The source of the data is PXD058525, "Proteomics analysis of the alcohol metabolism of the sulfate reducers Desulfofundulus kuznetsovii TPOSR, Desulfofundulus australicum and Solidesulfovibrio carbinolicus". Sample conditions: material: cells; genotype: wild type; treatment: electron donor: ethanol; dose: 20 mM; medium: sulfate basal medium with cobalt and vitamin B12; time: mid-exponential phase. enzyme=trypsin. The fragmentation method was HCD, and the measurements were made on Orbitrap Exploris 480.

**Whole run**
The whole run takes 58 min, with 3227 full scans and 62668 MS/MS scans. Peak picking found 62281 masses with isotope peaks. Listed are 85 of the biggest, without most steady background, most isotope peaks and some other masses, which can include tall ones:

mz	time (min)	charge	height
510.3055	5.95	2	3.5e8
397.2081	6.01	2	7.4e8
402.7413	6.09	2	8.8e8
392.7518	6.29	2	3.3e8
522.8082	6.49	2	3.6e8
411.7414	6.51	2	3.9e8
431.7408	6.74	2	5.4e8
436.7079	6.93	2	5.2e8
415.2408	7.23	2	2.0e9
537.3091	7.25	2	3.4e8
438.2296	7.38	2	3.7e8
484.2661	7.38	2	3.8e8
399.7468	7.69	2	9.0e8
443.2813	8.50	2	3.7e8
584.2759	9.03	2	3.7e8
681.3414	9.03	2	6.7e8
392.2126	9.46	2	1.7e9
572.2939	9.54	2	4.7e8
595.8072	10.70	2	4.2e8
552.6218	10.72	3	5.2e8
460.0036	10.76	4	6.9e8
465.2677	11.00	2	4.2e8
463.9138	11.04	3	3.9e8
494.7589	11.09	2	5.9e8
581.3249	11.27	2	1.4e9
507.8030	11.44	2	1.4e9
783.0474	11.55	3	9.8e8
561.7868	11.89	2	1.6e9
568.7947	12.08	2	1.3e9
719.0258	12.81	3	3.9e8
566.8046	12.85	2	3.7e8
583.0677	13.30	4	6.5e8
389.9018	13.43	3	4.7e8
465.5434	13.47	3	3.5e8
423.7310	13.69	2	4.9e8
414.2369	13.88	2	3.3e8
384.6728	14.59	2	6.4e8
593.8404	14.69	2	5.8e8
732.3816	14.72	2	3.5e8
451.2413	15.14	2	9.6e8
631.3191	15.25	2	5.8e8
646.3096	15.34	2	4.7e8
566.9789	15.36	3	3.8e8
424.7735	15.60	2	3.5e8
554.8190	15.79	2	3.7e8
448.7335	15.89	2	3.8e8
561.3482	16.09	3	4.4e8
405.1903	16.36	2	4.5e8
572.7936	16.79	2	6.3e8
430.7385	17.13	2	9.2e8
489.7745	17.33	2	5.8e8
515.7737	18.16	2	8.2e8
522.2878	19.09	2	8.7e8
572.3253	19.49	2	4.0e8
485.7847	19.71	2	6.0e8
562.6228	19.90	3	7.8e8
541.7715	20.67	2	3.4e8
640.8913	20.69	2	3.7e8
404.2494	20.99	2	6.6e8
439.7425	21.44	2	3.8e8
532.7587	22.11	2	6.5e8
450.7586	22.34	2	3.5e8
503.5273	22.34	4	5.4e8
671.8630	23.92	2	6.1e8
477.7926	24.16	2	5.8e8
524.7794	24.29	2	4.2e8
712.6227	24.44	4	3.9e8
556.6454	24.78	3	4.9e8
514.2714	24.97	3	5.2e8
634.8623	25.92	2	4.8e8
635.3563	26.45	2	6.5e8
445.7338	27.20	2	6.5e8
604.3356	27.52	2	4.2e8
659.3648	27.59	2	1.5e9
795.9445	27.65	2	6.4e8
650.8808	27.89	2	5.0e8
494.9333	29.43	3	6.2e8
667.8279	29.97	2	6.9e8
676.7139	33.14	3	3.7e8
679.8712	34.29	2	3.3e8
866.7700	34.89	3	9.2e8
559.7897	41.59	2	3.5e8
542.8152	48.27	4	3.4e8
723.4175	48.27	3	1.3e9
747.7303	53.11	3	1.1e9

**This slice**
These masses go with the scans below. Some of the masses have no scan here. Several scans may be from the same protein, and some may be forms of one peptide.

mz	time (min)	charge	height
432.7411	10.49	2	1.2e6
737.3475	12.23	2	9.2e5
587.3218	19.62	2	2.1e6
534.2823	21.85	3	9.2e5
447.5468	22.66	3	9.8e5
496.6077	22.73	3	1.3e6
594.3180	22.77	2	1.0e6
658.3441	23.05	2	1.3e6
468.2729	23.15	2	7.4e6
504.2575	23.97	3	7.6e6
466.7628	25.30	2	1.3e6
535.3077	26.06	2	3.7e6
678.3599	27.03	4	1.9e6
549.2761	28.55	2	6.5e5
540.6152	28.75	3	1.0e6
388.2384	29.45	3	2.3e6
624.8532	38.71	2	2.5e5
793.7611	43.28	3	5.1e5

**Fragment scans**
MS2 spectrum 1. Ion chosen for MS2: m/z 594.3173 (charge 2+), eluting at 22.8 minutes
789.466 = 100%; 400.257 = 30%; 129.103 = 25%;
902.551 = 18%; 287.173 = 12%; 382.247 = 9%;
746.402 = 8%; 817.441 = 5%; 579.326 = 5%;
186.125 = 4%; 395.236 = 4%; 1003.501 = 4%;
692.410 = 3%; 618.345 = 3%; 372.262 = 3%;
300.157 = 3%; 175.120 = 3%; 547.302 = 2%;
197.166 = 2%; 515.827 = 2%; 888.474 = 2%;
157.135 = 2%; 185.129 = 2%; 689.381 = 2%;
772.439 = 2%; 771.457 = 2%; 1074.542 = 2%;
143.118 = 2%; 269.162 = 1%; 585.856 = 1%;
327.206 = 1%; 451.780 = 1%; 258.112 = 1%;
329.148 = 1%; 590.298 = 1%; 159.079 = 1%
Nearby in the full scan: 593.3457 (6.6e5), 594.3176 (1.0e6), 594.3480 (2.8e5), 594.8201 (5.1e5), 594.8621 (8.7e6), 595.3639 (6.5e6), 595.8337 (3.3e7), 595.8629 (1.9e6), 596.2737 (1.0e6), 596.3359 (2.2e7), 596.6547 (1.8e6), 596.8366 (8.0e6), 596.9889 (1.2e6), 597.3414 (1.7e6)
Rank 1: IADAAGAAGAMLR
Assignment confidence: 0.90
From: histidine kinase (C3Y92_10030, A0A4P6HKR5, Solidesulfovibrio carbinolicus)
Ions assigned:
a2: 157.135
y1: 175.120
b2: 185.129
b3: 300.157
y5: 547.302
y6: 618.345
y7: 689.381
y8: 746.402
y9: 817.441
y10: 888.474
y11: 1003.501
y12: 1074.542
Another precursor seems to contribute: TGKLPIGTFVR, 2+, precursor 594.86. Ions: b2 159.079, b3 287.173, b4 400.257, y5 579.326, y6 692.410, y7 789.466, y8 902.551

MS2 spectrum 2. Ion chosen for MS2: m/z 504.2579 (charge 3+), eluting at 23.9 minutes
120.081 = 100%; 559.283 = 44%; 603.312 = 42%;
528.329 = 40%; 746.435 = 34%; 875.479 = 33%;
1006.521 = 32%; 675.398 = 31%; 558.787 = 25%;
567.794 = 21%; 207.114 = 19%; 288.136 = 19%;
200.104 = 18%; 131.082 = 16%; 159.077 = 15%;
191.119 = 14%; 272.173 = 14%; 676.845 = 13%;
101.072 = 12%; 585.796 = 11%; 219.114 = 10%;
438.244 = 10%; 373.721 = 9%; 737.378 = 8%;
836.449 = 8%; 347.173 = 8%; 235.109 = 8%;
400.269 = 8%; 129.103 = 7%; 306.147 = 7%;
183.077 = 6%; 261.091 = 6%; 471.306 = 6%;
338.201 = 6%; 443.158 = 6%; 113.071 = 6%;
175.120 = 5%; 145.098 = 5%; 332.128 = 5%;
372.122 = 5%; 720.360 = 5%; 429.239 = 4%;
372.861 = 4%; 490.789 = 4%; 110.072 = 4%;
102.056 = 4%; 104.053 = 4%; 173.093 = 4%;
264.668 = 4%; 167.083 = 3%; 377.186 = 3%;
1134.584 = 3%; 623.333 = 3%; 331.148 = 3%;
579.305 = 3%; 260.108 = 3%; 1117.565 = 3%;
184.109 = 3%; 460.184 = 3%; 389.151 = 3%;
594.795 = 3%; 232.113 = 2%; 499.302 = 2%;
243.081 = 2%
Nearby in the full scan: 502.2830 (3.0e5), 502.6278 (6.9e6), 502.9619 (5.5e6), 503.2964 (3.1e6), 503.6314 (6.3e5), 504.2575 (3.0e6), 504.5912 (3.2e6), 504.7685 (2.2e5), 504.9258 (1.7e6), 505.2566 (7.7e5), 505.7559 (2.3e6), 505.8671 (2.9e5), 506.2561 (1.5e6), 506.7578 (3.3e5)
Rank 1: ASFAQMEAFGAKPR
Assignment confidence: 0.99
From: Transcriptional regulator (C3Y92_02185, A0A4V0YQF4, Solidesulfovibrio carbinolicus)
Ions assigned:
imm. Q: 101.072
imm. E: 102.056
imm. M: 104.053
imm. F: 120.081
a2: 131.082
b2: 159.077
y1: 175.120
internal FA-CO: 191.119
internal AQ: 200.104
internal SF-CO: 207.114
internal FA: 219.114
internal QM-CO: 232.113
internal SF: 235.109
internal ME-H2O: 243.081
internal QM: 260.108
internal ME: 261.091
y5++: 264.668
y2: 272.173
b3-H2O: 288.136
b3: 306.147
internal AQM: 331.148
internal MEA: 332.128
y6++: 338.201
internal FAQ: 347.173
y7++: 373.721
b4: 377.186
internal QME: 389.151
y3: 400.269
y8-H2O++: 429.239
y8++: 438.244
y4: 471.306
y5: 528.329
y10-H2O++: 558.787
y10-NH3++: 559.283
y10++: 567.794
y11-NH3++: 594.795
y11++: 603.312
y6: 675.398
y12++: 676.845
y13++: 720.360
y7: 746.435
y8: 875.479
y9: 1006.521
y10: 1134.584

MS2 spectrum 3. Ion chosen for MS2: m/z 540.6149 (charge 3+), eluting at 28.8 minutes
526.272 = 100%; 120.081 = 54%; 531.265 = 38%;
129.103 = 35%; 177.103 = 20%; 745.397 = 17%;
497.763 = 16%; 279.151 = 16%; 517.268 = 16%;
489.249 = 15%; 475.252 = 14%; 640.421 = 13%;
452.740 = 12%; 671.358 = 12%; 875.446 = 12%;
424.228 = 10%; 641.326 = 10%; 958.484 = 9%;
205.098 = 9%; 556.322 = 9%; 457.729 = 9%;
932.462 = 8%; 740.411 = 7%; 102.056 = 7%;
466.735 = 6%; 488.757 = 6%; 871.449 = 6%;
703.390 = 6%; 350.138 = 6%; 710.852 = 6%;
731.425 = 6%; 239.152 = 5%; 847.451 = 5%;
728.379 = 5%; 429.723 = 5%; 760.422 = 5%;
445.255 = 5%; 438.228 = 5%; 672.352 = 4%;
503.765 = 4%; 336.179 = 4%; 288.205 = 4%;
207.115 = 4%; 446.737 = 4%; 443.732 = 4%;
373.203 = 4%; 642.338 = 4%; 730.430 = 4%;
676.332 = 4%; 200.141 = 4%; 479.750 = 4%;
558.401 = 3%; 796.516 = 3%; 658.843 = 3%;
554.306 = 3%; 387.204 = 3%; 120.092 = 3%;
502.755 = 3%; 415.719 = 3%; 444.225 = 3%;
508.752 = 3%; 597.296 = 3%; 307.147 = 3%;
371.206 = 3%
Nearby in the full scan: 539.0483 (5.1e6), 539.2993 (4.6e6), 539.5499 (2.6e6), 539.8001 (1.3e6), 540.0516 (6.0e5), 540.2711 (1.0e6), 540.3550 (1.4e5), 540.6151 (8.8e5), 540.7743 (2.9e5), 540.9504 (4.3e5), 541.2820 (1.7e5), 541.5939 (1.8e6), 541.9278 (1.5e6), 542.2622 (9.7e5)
Rank 1: AKSDFLSMVSHEIR
Assignment confidence: 0.99
From: histidine kinase (C3Y92_10030, A0A4P6HKR5, Solidesulfovibrio carbinolicus)
Ions assigned:
imm. E: 102.056
imm. F: 120.081
b2: 200.141
y2: 288.205
internal SDF: 350.138
y8++: 479.750
b5-H2O: 531.265
y4: 554.306
y12++: 710.852
y6: 740.411
y7: 871.449
y8: 958.484

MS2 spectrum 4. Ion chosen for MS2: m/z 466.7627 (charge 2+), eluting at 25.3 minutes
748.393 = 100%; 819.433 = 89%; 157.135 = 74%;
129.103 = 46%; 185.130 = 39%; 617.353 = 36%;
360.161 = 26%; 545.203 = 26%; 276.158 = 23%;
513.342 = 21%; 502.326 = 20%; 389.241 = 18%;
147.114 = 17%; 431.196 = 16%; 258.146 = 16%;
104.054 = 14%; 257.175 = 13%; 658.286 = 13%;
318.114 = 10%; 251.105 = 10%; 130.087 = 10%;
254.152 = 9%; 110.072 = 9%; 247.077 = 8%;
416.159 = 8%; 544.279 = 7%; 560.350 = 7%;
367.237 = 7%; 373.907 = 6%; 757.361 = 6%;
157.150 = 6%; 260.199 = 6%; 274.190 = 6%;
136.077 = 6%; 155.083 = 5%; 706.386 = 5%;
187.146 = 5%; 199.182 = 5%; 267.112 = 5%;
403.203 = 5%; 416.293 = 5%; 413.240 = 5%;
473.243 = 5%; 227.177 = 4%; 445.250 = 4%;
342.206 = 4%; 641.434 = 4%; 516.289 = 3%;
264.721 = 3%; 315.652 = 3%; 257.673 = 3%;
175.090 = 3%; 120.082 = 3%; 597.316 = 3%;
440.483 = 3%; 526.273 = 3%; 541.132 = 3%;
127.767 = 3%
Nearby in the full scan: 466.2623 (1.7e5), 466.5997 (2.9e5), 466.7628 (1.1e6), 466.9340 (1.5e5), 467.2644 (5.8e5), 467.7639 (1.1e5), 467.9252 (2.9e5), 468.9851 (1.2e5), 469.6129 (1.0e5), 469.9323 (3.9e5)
Rank 1: LAMDLIEK
Assignment confidence: 0.99
From: Chemotaxis protein CheV (C3Y92_01070, A0A4P6HFS1, Solidesulfovibrio carbinolicus)
Ions assigned:
imm. M: 104.054
y1-H2O: 129.103
y1-NH3: 130.087
y1: 147.114
a2: 157.135
b2: 185.130
internal LI-CO: 199.182
internal LI: 227.177
internal MD: 247.077
y2-H2O: 258.146
y2: 276.158
internal AMD: 318.114
internal DLI: 342.206
internal MDL: 360.161
y3: 389.241
a4: 403.203
b4: 431.196
internal MDLI: 473.243
y4: 502.326
a5: 516.289
b5-H2O: 526.273
b5: 544.279
y5: 617.353
y6: 748.393
y7: 819.433

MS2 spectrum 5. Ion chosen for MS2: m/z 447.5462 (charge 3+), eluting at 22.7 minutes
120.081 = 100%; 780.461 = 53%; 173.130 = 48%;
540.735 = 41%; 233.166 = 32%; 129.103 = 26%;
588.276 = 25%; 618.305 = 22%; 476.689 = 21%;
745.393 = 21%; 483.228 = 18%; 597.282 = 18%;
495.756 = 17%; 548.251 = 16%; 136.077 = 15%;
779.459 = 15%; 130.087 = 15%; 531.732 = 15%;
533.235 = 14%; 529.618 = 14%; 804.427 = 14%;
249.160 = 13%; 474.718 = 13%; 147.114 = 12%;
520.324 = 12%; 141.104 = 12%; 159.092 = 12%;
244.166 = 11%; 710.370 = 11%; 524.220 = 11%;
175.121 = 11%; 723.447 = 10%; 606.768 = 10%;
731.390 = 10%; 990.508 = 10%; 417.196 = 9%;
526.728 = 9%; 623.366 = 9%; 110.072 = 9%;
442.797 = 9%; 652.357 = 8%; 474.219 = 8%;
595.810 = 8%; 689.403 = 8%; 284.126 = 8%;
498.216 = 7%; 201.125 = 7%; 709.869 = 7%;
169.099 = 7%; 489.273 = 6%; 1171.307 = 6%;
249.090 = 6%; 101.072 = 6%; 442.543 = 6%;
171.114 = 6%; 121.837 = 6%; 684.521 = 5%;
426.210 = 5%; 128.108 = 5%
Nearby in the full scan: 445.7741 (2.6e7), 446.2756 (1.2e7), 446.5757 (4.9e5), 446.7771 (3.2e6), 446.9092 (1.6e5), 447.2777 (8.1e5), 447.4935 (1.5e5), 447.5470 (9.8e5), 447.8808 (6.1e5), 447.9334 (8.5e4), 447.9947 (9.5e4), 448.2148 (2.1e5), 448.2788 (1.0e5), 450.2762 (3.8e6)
Rank 1: no confident match

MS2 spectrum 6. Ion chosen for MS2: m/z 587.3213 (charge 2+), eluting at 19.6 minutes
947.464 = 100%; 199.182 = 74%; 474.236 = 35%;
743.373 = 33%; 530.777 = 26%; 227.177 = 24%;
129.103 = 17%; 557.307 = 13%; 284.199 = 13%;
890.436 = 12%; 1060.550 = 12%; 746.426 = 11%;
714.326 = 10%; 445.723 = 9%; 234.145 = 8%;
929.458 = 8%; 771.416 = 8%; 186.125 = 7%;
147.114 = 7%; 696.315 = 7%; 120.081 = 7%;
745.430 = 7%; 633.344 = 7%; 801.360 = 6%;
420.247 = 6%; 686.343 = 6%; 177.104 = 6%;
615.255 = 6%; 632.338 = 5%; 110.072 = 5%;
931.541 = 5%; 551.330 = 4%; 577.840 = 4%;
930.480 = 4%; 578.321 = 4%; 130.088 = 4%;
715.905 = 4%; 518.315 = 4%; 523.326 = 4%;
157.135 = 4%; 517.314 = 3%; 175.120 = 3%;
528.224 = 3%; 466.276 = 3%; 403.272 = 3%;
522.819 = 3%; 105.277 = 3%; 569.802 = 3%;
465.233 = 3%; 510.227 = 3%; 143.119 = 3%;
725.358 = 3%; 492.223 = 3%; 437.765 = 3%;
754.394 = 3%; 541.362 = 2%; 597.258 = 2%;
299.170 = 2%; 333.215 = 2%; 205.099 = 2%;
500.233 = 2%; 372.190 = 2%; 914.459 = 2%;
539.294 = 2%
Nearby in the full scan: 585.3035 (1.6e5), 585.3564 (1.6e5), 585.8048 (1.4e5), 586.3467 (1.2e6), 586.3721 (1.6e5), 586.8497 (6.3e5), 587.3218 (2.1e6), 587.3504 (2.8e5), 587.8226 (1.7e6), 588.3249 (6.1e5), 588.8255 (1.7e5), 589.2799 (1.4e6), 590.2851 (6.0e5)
Rank 1: LLGFGEHSVSK
Assignment confidence: 0.99
From: histidine kinase (C3Y92_10030, A0A4P6HKR5, Solidesulfovibrio carbinolicus)
Ions assigned:
imm. H: 110.072
imm. F: 120.081
y1-H2O: 129.103
y1-NH3: 130.088
y1: 147.114
internal GF-CO: 177.104
a2: 199.182
internal GF: 205.099
b2: 227.177
y2: 234.145
b3: 284.199
y3: 333.215
y7++: 372.190
y4: 420.247
y8++: 445.723
y9-H2O++: 465.233
y9++: 474.236
y10++: 530.777
y5-H2O: 539.294
y5: 557.307
parent-H2O++: 578.321
y6: 686.343
y7-H2O: 725.358
y7: 743.373
b7: 754.394
y8: 890.436
y9-H2O: 929.458
y9: 947.464
y10: 1060.550

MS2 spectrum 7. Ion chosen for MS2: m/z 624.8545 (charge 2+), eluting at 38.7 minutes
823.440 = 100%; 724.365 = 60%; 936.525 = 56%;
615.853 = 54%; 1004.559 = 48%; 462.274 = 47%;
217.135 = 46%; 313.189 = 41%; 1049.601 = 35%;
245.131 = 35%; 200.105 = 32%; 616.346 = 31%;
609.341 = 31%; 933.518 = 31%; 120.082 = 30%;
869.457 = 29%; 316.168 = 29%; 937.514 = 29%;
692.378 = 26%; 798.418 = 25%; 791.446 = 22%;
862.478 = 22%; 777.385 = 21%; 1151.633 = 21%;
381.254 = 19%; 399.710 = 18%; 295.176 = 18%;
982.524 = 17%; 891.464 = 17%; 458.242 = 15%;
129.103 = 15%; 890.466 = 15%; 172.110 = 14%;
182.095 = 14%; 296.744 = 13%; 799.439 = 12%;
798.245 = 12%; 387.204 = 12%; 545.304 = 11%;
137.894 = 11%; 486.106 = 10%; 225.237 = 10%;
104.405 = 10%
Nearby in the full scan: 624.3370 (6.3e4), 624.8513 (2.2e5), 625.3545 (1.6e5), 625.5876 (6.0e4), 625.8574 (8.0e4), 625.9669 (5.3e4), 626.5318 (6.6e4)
Rank 1: QALIVDFLSSR
Assignment confidence: 0.99
From: Methyltransferase type 11 (C3Y92_09175, A0A4P6HKD7, Solidesulfovibrio carbinolicus)
Ions assigned:
imm. F: 120.082
a2: 172.110
b2-H2O: 182.095
b2: 200.105
y2-NH3: 245.131
b3-H2O: 295.176
b3: 313.189
y4: 462.274
y5: 609.341
parent-H2O++: 615.853
parent-NH3++: 616.346
y6: 724.365
y7: 823.440
y8: 936.525
y9: 1049.601
Another precursor seems to contribute: PFAAAVFADLAR, 2+, precursor 624.85. Ions: b3 316.168, b4 387.204, b5 458.242, y6 692.378, y7 791.446, y9 933.518, y10 1004.559, y11 1151.633

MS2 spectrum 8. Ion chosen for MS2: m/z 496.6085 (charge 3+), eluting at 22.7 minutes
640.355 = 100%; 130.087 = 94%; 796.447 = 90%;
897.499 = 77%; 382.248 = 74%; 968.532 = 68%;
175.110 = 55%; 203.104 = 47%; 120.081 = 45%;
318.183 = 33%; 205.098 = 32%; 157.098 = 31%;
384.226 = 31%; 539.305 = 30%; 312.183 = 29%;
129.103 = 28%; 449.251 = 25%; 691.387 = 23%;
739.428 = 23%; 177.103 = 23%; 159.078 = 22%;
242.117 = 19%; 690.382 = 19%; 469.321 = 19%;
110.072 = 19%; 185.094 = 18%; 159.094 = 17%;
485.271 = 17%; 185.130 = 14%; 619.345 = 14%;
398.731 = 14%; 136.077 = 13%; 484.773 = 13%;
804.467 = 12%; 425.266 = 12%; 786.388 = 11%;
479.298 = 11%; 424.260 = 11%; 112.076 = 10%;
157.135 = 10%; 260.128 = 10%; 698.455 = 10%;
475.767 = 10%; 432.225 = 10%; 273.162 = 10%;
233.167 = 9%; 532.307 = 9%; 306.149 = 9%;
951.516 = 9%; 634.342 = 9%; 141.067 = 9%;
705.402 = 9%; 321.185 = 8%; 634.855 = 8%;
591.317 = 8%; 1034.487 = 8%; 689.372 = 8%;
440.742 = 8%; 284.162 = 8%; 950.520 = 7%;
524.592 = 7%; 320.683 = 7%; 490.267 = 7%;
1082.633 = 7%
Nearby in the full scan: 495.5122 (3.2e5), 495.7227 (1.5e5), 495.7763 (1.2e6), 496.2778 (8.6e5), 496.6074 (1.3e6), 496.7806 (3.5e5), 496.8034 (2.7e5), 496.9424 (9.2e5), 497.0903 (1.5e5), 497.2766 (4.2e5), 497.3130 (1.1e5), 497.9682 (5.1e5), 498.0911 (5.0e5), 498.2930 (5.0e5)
Rank 1: TTGFLATGVTNIHR
Assignment confidence: 0.99
From: Chemotaxis protein CheV (C3Y92_01070, A0A4P6HFS1, Solidesulfovibrio carbinolicus)
Ions assigned:
imm. H: 110.072
imm. F: 120.081
internal GV-CO: 129.103
internal TG-H2O: 141.067
internal GV: 157.098
internal LA-CO: 157.135
internal TG: 159.078
a2: 175.110
internal GF-CO: 177.103
b2-H2O: 185.094
internal LA: 185.130
b2: 203.104
internal GF: 205.098
b3-H2O: 242.117
b3: 260.128
internal TGF: 306.149
y2: 312.183
internal GFL: 318.183
y5++: 320.683
y7++: 398.731
y3: 425.266
y8-NH3++: 440.742
y8++: 449.251
y9-H2O++: 475.767
y9++: 484.773
y10-H2O++: 532.307
y4: 539.305
b6: 591.317
y12-H2O++: 634.342
y12-NH3++: 634.855
y5: 640.355
y6: 739.428
y7: 796.447
y8: 897.499
y9-H2O: 950.520
y9-NH3: 951.516
y9: 968.532

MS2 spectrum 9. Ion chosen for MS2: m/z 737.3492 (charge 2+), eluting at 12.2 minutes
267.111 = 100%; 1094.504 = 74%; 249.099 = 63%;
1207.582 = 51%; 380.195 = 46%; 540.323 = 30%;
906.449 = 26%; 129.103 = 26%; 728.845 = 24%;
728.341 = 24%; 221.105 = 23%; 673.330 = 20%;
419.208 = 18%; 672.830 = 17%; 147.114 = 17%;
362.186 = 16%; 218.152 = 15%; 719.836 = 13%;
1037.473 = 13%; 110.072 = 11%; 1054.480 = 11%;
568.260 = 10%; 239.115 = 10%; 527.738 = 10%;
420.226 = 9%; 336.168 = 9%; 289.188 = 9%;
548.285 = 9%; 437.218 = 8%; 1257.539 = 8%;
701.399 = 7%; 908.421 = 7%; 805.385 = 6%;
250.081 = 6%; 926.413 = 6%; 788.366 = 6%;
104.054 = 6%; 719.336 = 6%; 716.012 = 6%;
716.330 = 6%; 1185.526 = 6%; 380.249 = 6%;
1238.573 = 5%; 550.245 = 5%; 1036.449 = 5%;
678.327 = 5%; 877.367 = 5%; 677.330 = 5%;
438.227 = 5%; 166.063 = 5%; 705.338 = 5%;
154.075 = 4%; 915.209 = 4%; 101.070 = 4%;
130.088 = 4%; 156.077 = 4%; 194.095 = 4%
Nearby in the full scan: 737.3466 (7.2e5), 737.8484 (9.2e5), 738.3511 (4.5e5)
Rank 1: EHLGMTQEQMAAK
Assignment confidence: 0.99
From: Transcriptional regulator (C3Y92_02185, A0A4V0YQF4, Solidesulfovibrio carbinolicus)
Ions assigned:
imm. Q: 101.070
imm. M: 104.054
imm. H: 110.072
y1-H2O: 129.103
y1-NH3: 130.088
y1: 147.114
y2: 218.152
a2: 239.115
b2-H2O: 249.099
b2: 267.111
y3: 289.188
b3-H2O: 362.186
b3: 380.195
b4-H2O: 419.208
y4: 420.226
b4: 437.218
b9++: 527.738
y5: 548.285
b5-H2O: 550.245
b5: 568.260
y12++: 672.830
y12++ 13C: 673.330
y6: 677.330
parent-H2O++: 728.341
parent-NH3++: 728.845
y7-NH3: 788.366
y7: 805.385
y8: 906.449
b8: 926.413
b9-H2O: 1036.449
y9: 1037.473
b9: 1054.480
y10: 1094.504
b10: 1185.526
y11: 1207.582

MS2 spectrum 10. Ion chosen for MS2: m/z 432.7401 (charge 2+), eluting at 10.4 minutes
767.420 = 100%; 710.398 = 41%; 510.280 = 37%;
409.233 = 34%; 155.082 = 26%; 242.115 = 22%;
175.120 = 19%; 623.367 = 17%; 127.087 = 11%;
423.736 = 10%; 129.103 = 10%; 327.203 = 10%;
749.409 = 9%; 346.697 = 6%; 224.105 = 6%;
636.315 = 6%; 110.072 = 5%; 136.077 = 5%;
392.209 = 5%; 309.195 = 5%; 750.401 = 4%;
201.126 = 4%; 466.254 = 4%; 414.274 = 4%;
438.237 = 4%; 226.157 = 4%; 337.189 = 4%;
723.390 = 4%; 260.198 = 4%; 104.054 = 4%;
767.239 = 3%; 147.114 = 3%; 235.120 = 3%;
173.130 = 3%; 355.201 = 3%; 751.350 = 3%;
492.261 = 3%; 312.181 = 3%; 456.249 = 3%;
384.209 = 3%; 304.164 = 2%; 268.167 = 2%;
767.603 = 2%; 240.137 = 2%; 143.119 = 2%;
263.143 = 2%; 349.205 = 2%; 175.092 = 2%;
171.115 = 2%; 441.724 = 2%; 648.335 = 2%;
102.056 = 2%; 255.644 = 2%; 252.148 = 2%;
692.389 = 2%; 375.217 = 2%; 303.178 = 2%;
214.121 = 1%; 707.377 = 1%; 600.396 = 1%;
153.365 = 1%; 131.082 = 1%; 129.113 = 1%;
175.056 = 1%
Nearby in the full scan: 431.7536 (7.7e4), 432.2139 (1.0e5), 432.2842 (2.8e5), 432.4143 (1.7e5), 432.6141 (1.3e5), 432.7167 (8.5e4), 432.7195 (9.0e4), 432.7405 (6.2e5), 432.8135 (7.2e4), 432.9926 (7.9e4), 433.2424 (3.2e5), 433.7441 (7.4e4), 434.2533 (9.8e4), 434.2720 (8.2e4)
Rank 1: no confident match

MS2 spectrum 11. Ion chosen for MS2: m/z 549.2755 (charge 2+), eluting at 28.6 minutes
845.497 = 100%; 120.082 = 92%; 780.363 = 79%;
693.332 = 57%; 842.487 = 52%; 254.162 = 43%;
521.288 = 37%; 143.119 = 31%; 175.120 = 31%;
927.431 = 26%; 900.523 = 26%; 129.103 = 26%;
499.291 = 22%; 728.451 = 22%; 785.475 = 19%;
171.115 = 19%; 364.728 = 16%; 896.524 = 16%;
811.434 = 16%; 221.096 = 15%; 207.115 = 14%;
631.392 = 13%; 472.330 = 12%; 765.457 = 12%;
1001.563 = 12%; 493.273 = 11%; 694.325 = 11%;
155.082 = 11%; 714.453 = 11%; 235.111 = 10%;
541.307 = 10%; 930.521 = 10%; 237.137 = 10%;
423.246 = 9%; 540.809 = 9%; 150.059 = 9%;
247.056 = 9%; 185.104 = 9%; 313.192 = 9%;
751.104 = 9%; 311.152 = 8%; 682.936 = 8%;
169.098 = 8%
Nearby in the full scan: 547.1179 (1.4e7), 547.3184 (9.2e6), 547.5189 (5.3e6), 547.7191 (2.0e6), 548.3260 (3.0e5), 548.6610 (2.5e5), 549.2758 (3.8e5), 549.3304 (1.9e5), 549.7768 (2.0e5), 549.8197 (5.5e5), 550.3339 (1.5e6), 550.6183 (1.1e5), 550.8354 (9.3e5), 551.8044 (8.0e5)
Rank 1: GLFSGDFAAGR
Assignment confidence: 0.99
From: histidine kinase (C3Y92_10030, A0A4P6HKR5, Solidesulfovibrio carbinolicus)
Ions assigned:
imm. F: 120.082
a2: 143.119
b2: 171.115
y1: 175.120
y5: 521.288
y7: 693.332
y8: 780.363
y9: 927.431

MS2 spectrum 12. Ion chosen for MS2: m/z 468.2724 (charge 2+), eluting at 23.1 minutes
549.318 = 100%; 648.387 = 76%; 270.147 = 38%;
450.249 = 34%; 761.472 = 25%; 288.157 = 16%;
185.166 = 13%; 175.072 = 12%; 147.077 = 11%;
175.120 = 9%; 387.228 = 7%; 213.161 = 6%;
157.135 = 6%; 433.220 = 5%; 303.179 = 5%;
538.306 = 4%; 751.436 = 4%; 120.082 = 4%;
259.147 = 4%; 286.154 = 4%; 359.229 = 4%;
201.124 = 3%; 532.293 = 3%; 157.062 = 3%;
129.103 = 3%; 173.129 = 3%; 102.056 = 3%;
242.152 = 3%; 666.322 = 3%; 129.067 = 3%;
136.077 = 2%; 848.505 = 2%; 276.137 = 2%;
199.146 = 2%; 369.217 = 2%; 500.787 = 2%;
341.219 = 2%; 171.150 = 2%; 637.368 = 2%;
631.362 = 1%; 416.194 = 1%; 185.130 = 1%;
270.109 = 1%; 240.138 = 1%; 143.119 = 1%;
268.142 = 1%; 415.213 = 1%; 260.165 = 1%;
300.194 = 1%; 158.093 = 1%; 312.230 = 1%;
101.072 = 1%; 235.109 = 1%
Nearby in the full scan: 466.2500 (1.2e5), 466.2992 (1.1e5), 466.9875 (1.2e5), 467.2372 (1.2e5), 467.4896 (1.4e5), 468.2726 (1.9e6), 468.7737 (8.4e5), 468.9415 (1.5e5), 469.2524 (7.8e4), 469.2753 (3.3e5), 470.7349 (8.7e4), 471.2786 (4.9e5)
Rank 1: SSLVVFQR
Assignment confidence: 0.99
From: Uncharacterized protein (C3Y92_00755, A0A4P6HH91, Solidesulfovibrio carbinolicus)
Ions assigned:
imm. Q: 101.072
imm. F: 120.082
a2: 147.077
b2-H2O: 157.062
y1-NH3: 158.093
internal VV-CO: 171.150
internal SL-CO: 173.129
b2: 175.072
y1: 175.120
internal LV-CO: 185.166
internal VV: 199.146
internal SL: 201.124
internal LV: 213.161
a3: 260.165
b3-H2O: 270.147
internal FQ: 276.137
y2-NH3: 286.154
b3: 288.157
internal SLV: 300.194
y2: 303.179
internal LVV: 312.230
a4: 359.229
b4-H2O: 369.217
b4: 387.228
y3-NH3: 433.220
y3: 450.249
y4-NH3: 532.293
y4: 549.318
y5-NH3: 631.362
y5: 648.387
y6: 761.472
y7: 848.505

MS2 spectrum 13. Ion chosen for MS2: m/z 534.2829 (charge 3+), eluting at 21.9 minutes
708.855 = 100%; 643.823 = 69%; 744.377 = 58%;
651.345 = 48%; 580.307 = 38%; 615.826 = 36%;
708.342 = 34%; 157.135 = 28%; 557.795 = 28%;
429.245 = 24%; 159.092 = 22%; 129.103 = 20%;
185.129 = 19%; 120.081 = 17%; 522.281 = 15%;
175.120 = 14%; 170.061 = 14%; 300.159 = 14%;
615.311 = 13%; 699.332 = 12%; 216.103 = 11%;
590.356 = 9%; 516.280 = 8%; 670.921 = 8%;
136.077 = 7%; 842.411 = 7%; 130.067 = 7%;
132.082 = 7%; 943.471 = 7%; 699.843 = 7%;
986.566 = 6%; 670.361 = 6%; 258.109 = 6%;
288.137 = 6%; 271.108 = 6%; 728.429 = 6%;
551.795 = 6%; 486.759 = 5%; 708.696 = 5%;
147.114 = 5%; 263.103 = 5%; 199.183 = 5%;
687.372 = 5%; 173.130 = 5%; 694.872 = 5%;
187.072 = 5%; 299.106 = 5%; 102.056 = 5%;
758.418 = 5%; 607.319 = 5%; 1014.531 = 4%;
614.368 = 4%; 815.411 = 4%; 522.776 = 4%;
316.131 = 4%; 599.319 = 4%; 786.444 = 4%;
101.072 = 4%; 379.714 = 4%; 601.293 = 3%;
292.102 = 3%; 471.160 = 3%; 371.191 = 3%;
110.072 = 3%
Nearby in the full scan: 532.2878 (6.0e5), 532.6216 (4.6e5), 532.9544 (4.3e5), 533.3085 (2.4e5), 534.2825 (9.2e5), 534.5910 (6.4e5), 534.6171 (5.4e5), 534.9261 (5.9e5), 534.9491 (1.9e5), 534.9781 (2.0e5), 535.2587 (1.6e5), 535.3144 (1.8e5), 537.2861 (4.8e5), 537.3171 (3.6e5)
Relative to scan 1, this peptide measures about 413.21 Da heavier. The peaks in common include scan 1's b2, b3 and y1.
Rank 1: IADAAGAAGAMLRQER
Assignment confidence: 0.99
From: histidine kinase (C3Y92_10030, A0A4P6HKR5, Solidesulfovibrio carbinolicus)
Ions assigned:
imm. Q: 101.072
imm. E: 102.056
a2: 157.135
y1: 175.120
b2: 185.129
internal AD: 187.072
internal QE: 258.109
b3: 300.159
b4: 371.191
y9++: 516.280
y10++: 551.795
y11++: 580.307
y12++: 615.826
y13++: 651.345
y14++: 708.855
y15++: 744.377

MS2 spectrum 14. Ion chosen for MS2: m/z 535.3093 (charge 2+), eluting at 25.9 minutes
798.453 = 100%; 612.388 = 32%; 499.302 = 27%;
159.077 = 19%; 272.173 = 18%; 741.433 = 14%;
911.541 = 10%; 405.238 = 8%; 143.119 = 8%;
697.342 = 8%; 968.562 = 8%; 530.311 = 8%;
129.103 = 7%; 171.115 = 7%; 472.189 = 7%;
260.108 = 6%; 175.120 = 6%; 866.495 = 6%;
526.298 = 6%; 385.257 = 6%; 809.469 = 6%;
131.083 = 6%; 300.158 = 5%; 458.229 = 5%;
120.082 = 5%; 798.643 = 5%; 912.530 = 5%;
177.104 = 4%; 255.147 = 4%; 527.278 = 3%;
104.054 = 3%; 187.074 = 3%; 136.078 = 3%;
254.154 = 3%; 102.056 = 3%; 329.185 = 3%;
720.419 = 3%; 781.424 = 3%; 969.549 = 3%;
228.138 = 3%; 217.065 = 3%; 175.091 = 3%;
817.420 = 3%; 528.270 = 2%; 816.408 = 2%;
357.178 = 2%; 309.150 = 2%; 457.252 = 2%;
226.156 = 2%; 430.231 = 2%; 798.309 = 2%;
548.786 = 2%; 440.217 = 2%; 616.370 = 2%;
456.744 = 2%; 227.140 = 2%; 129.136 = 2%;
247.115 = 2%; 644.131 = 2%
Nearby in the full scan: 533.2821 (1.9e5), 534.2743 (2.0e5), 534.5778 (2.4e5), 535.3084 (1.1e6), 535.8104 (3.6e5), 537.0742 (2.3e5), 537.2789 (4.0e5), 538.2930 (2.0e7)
Rank 1: TGLGEINLPR
Assignment confidence: 0.99
From: Aspartate ammonia-lyase (aspA, A0A4P6HWY9, Solidesulfovibrio carbinolicus)
Ions assigned:
imm. E: 102.056
a2: 131.083
internal GL-CO: 143.119
b2: 159.077
internal GL: 171.115
y1: 175.120
internal GE: 187.074
internal IN: 228.138
b3-H2O: 254.154
y2-NH3: 255.147
y2: 272.173
internal LGE: 300.158
b4: 329.185
internal EIN: 357.178
y3: 385.257
a5: 430.231
b5-H2O: 440.217
b5: 458.229
y4: 499.302
parent-H2O++: 526.298
y5: 612.388
y6: 741.433
b8-NH3: 781.424
y7: 798.453
y8: 911.541
y9: 968.562

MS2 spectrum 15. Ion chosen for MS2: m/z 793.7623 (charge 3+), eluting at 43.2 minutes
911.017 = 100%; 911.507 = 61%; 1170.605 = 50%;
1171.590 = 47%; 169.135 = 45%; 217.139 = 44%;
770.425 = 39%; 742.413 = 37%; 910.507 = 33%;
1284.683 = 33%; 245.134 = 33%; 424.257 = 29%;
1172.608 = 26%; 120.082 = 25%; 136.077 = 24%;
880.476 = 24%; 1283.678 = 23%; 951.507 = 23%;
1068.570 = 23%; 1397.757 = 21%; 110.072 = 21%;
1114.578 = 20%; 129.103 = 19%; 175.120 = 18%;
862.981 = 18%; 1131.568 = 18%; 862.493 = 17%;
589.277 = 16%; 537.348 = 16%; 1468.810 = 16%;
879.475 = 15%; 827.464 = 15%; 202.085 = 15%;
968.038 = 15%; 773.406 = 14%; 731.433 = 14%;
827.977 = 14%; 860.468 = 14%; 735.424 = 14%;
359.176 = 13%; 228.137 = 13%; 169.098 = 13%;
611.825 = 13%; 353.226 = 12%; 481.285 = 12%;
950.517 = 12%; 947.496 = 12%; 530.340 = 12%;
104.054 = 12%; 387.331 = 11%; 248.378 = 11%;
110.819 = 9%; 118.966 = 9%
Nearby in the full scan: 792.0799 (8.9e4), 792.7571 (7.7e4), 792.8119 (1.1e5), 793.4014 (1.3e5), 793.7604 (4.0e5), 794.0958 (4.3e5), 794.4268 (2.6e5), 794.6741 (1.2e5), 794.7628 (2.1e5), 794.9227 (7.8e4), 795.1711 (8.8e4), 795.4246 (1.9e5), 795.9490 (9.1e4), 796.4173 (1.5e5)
Rank 1: LMNSNPALAAILGYAHPDELLR
Assignment confidence: 0.90
From: histidine kinase (C3Y92_10030, A0A4P6HKR5, Solidesulfovibrio carbinolicus)
Ions assigned:
imm. M: 104.054
imm. H: 110.072
imm. Y: 136.077
y1: 175.120
a2: 217.139
b2: 245.134
b3: 359.176
internal PALAA: 424.257
y4: 530.340
y6: 742.413
y7: 879.475
y17++: 910.507
y8: 950.517
y10: 1170.605
y11: 1283.678
y11 13C: 1284.683

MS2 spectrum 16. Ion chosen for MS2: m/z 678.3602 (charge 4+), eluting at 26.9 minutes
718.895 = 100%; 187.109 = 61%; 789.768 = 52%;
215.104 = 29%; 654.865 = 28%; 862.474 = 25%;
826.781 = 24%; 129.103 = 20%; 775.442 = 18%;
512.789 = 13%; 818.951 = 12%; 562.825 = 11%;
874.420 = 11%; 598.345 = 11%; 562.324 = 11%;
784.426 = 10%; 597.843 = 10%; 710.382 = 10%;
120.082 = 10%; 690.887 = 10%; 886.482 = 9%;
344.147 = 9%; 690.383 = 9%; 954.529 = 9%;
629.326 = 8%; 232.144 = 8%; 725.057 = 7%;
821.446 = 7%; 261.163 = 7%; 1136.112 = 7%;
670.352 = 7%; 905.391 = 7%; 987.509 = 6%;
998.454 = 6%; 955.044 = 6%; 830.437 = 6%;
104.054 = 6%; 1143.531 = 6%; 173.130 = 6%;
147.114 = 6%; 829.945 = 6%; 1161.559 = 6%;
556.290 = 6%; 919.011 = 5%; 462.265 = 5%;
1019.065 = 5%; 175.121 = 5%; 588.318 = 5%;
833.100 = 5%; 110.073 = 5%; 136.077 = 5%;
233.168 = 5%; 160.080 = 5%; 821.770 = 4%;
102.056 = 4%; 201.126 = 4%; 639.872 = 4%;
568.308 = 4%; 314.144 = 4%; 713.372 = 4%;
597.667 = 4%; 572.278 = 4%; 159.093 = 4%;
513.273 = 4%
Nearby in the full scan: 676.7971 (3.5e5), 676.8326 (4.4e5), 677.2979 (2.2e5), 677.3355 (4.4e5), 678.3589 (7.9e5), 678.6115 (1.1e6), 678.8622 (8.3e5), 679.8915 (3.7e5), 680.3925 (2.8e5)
Rank 1: DVEPPHQAISSLGANAVTGLVRHEGR
Assignment confidence: 0.99
From: Chemotaxis protein CheV (C3Y92_01070, A0A4P6HFS1, Solidesulfovibrio carbinolicus)
Ions assigned:
imm. E: 102.056
imm. H: 110.073
internal IS-CO: 173.130
y1: 175.121
a2: 187.109
internal IS: 201.126
b2: 215.104
y2: 232.144
b3: 344.147
y8++: 462.265
y9++: 512.789
y10++: 562.324
y10++ 13C: 562.825
b11-H2O++: 572.278
y11++: 597.843
y11++ 13C: 598.345
y12++: 654.865
y13++: 690.383
y13++ 13C: 690.887
y14-NH3++: 710.382
y14++: 718.895
y21+++: 725.057
y15++: 775.442
y23+++: 789.768
y16++: 818.951
y17++: 862.474
b8: 874.420
y18++: 919.011
y19++: 954.529
b11: 1161.559

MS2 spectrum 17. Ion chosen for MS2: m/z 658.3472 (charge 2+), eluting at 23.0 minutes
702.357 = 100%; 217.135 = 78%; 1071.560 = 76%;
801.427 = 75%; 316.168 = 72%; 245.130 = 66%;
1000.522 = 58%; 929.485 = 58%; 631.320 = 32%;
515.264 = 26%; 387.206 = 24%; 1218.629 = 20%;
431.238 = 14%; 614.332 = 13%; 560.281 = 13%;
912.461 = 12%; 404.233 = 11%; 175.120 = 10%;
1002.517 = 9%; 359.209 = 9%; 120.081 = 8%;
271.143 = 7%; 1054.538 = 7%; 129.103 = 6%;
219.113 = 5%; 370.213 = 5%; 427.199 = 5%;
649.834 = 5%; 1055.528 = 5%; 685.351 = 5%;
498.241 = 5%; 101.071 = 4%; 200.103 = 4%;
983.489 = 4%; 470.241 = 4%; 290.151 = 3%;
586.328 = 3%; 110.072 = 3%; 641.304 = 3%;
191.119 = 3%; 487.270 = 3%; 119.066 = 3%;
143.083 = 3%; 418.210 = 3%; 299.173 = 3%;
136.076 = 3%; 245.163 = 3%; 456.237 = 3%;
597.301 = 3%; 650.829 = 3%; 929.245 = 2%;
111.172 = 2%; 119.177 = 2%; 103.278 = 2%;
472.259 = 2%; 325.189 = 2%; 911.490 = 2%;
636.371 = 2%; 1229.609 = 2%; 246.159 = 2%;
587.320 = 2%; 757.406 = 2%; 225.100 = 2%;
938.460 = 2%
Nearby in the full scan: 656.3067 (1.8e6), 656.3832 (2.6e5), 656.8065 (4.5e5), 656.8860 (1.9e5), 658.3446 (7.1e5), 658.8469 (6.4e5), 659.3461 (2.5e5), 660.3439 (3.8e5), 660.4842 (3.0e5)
Rank 1: KRAEEAAEAANR
Assignment confidence: 0.90
From: histidine kinase (C3Y92_10030, A0A4P6HKR5, Solidesulfovibrio carbinolicus)
Ions assigned:
y1: 175.120
y6++: 316.168
y4: 431.238
b9-NH3++: 470.241
y5: 560.281
b5-NH3: 597.301
b5: 614.332
y6: 631.320
parent-NH3++: 649.834
y7: 702.357
b9-H2O: 938.460

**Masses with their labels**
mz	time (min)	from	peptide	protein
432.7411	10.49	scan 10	unknown	-
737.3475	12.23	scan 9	EHLGMTQEQMAAK	Transcriptional regulator (A0A4V0YQF4)
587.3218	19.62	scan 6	LLGFGEHSVSK	histidine kinase (A0A4P6HKR5)
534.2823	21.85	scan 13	IADAAGAAGAMLRQER	histidine kinase (A0A4P6HKR5)
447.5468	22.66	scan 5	unknown	-
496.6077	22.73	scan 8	TTGFLATGVTNIHR	Chemotaxis protein CheV (A0A4P6HFS1)
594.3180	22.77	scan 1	IADAAGAAGAMLR	histidine kinase (A0A4P6HKR5)
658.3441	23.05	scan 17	KRAEEAAEAANR	histidine kinase (A0A4P6HKR5)
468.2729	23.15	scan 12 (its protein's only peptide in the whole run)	SSLVVFQR	Uncharacterized protein (A0A4P6HH91) (rests on one peptide)
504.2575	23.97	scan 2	ASFAQMEAFGAKPR	Transcriptional regulator (A0A4V0YQF4)
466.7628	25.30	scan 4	LAMDLIEK	Chemotaxis protein CheV (A0A4P6HFS1)
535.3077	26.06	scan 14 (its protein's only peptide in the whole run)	TGLGEINLPR	aspA (rests on one peptide)
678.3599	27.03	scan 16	DVEPPHQAISSLGANAVTGLVRHEGR	Chemotaxis protein CheV (A0A4P6HFS1)
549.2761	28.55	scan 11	GLFSGDFAAGR	histidine kinase (A0A4P6HKR5)
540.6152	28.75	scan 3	AKSDFLSMVSHEIR	histidine kinase (A0A4P6HKR5)
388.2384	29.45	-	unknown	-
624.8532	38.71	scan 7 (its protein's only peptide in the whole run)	QALIVDFLSSR	Methyltransferase type 11 (A0A4P6HKD7) (rests on one peptide)
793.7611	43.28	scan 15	LMNSNPALAAILGYAHPDELLR	histidine kinase (A0A4P6HKR5)

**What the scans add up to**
- Scans 1, 3, 6, 11, 13, 15 and 17: 7 peptides of histidine kinase (C3Y92_10030, A0A4P6HKR5, Solidesulfovibrio carbinolicus). These scans cover residues 18-28, 65-80, 102-112, 189-210 and 323-348 of its 572 residues.
- Scans 2 and 9: 2 peptides of Transcriptional regulator (C3Y92_02185, A0A4V0YQF4, Solidesulfovibrio carbinolicus). These scans cover residues 60-72 and 78-91 of its 111 residues.
- Scans 4, 8 and 16: 3 peptides of Chemotaxis protein CheV (C3Y92_01070, A0A4P6HFS1, Solidesulfovibrio carbinolicus). These scans cover residues 101-114, 119-144 and 290-297 of its 303 residues.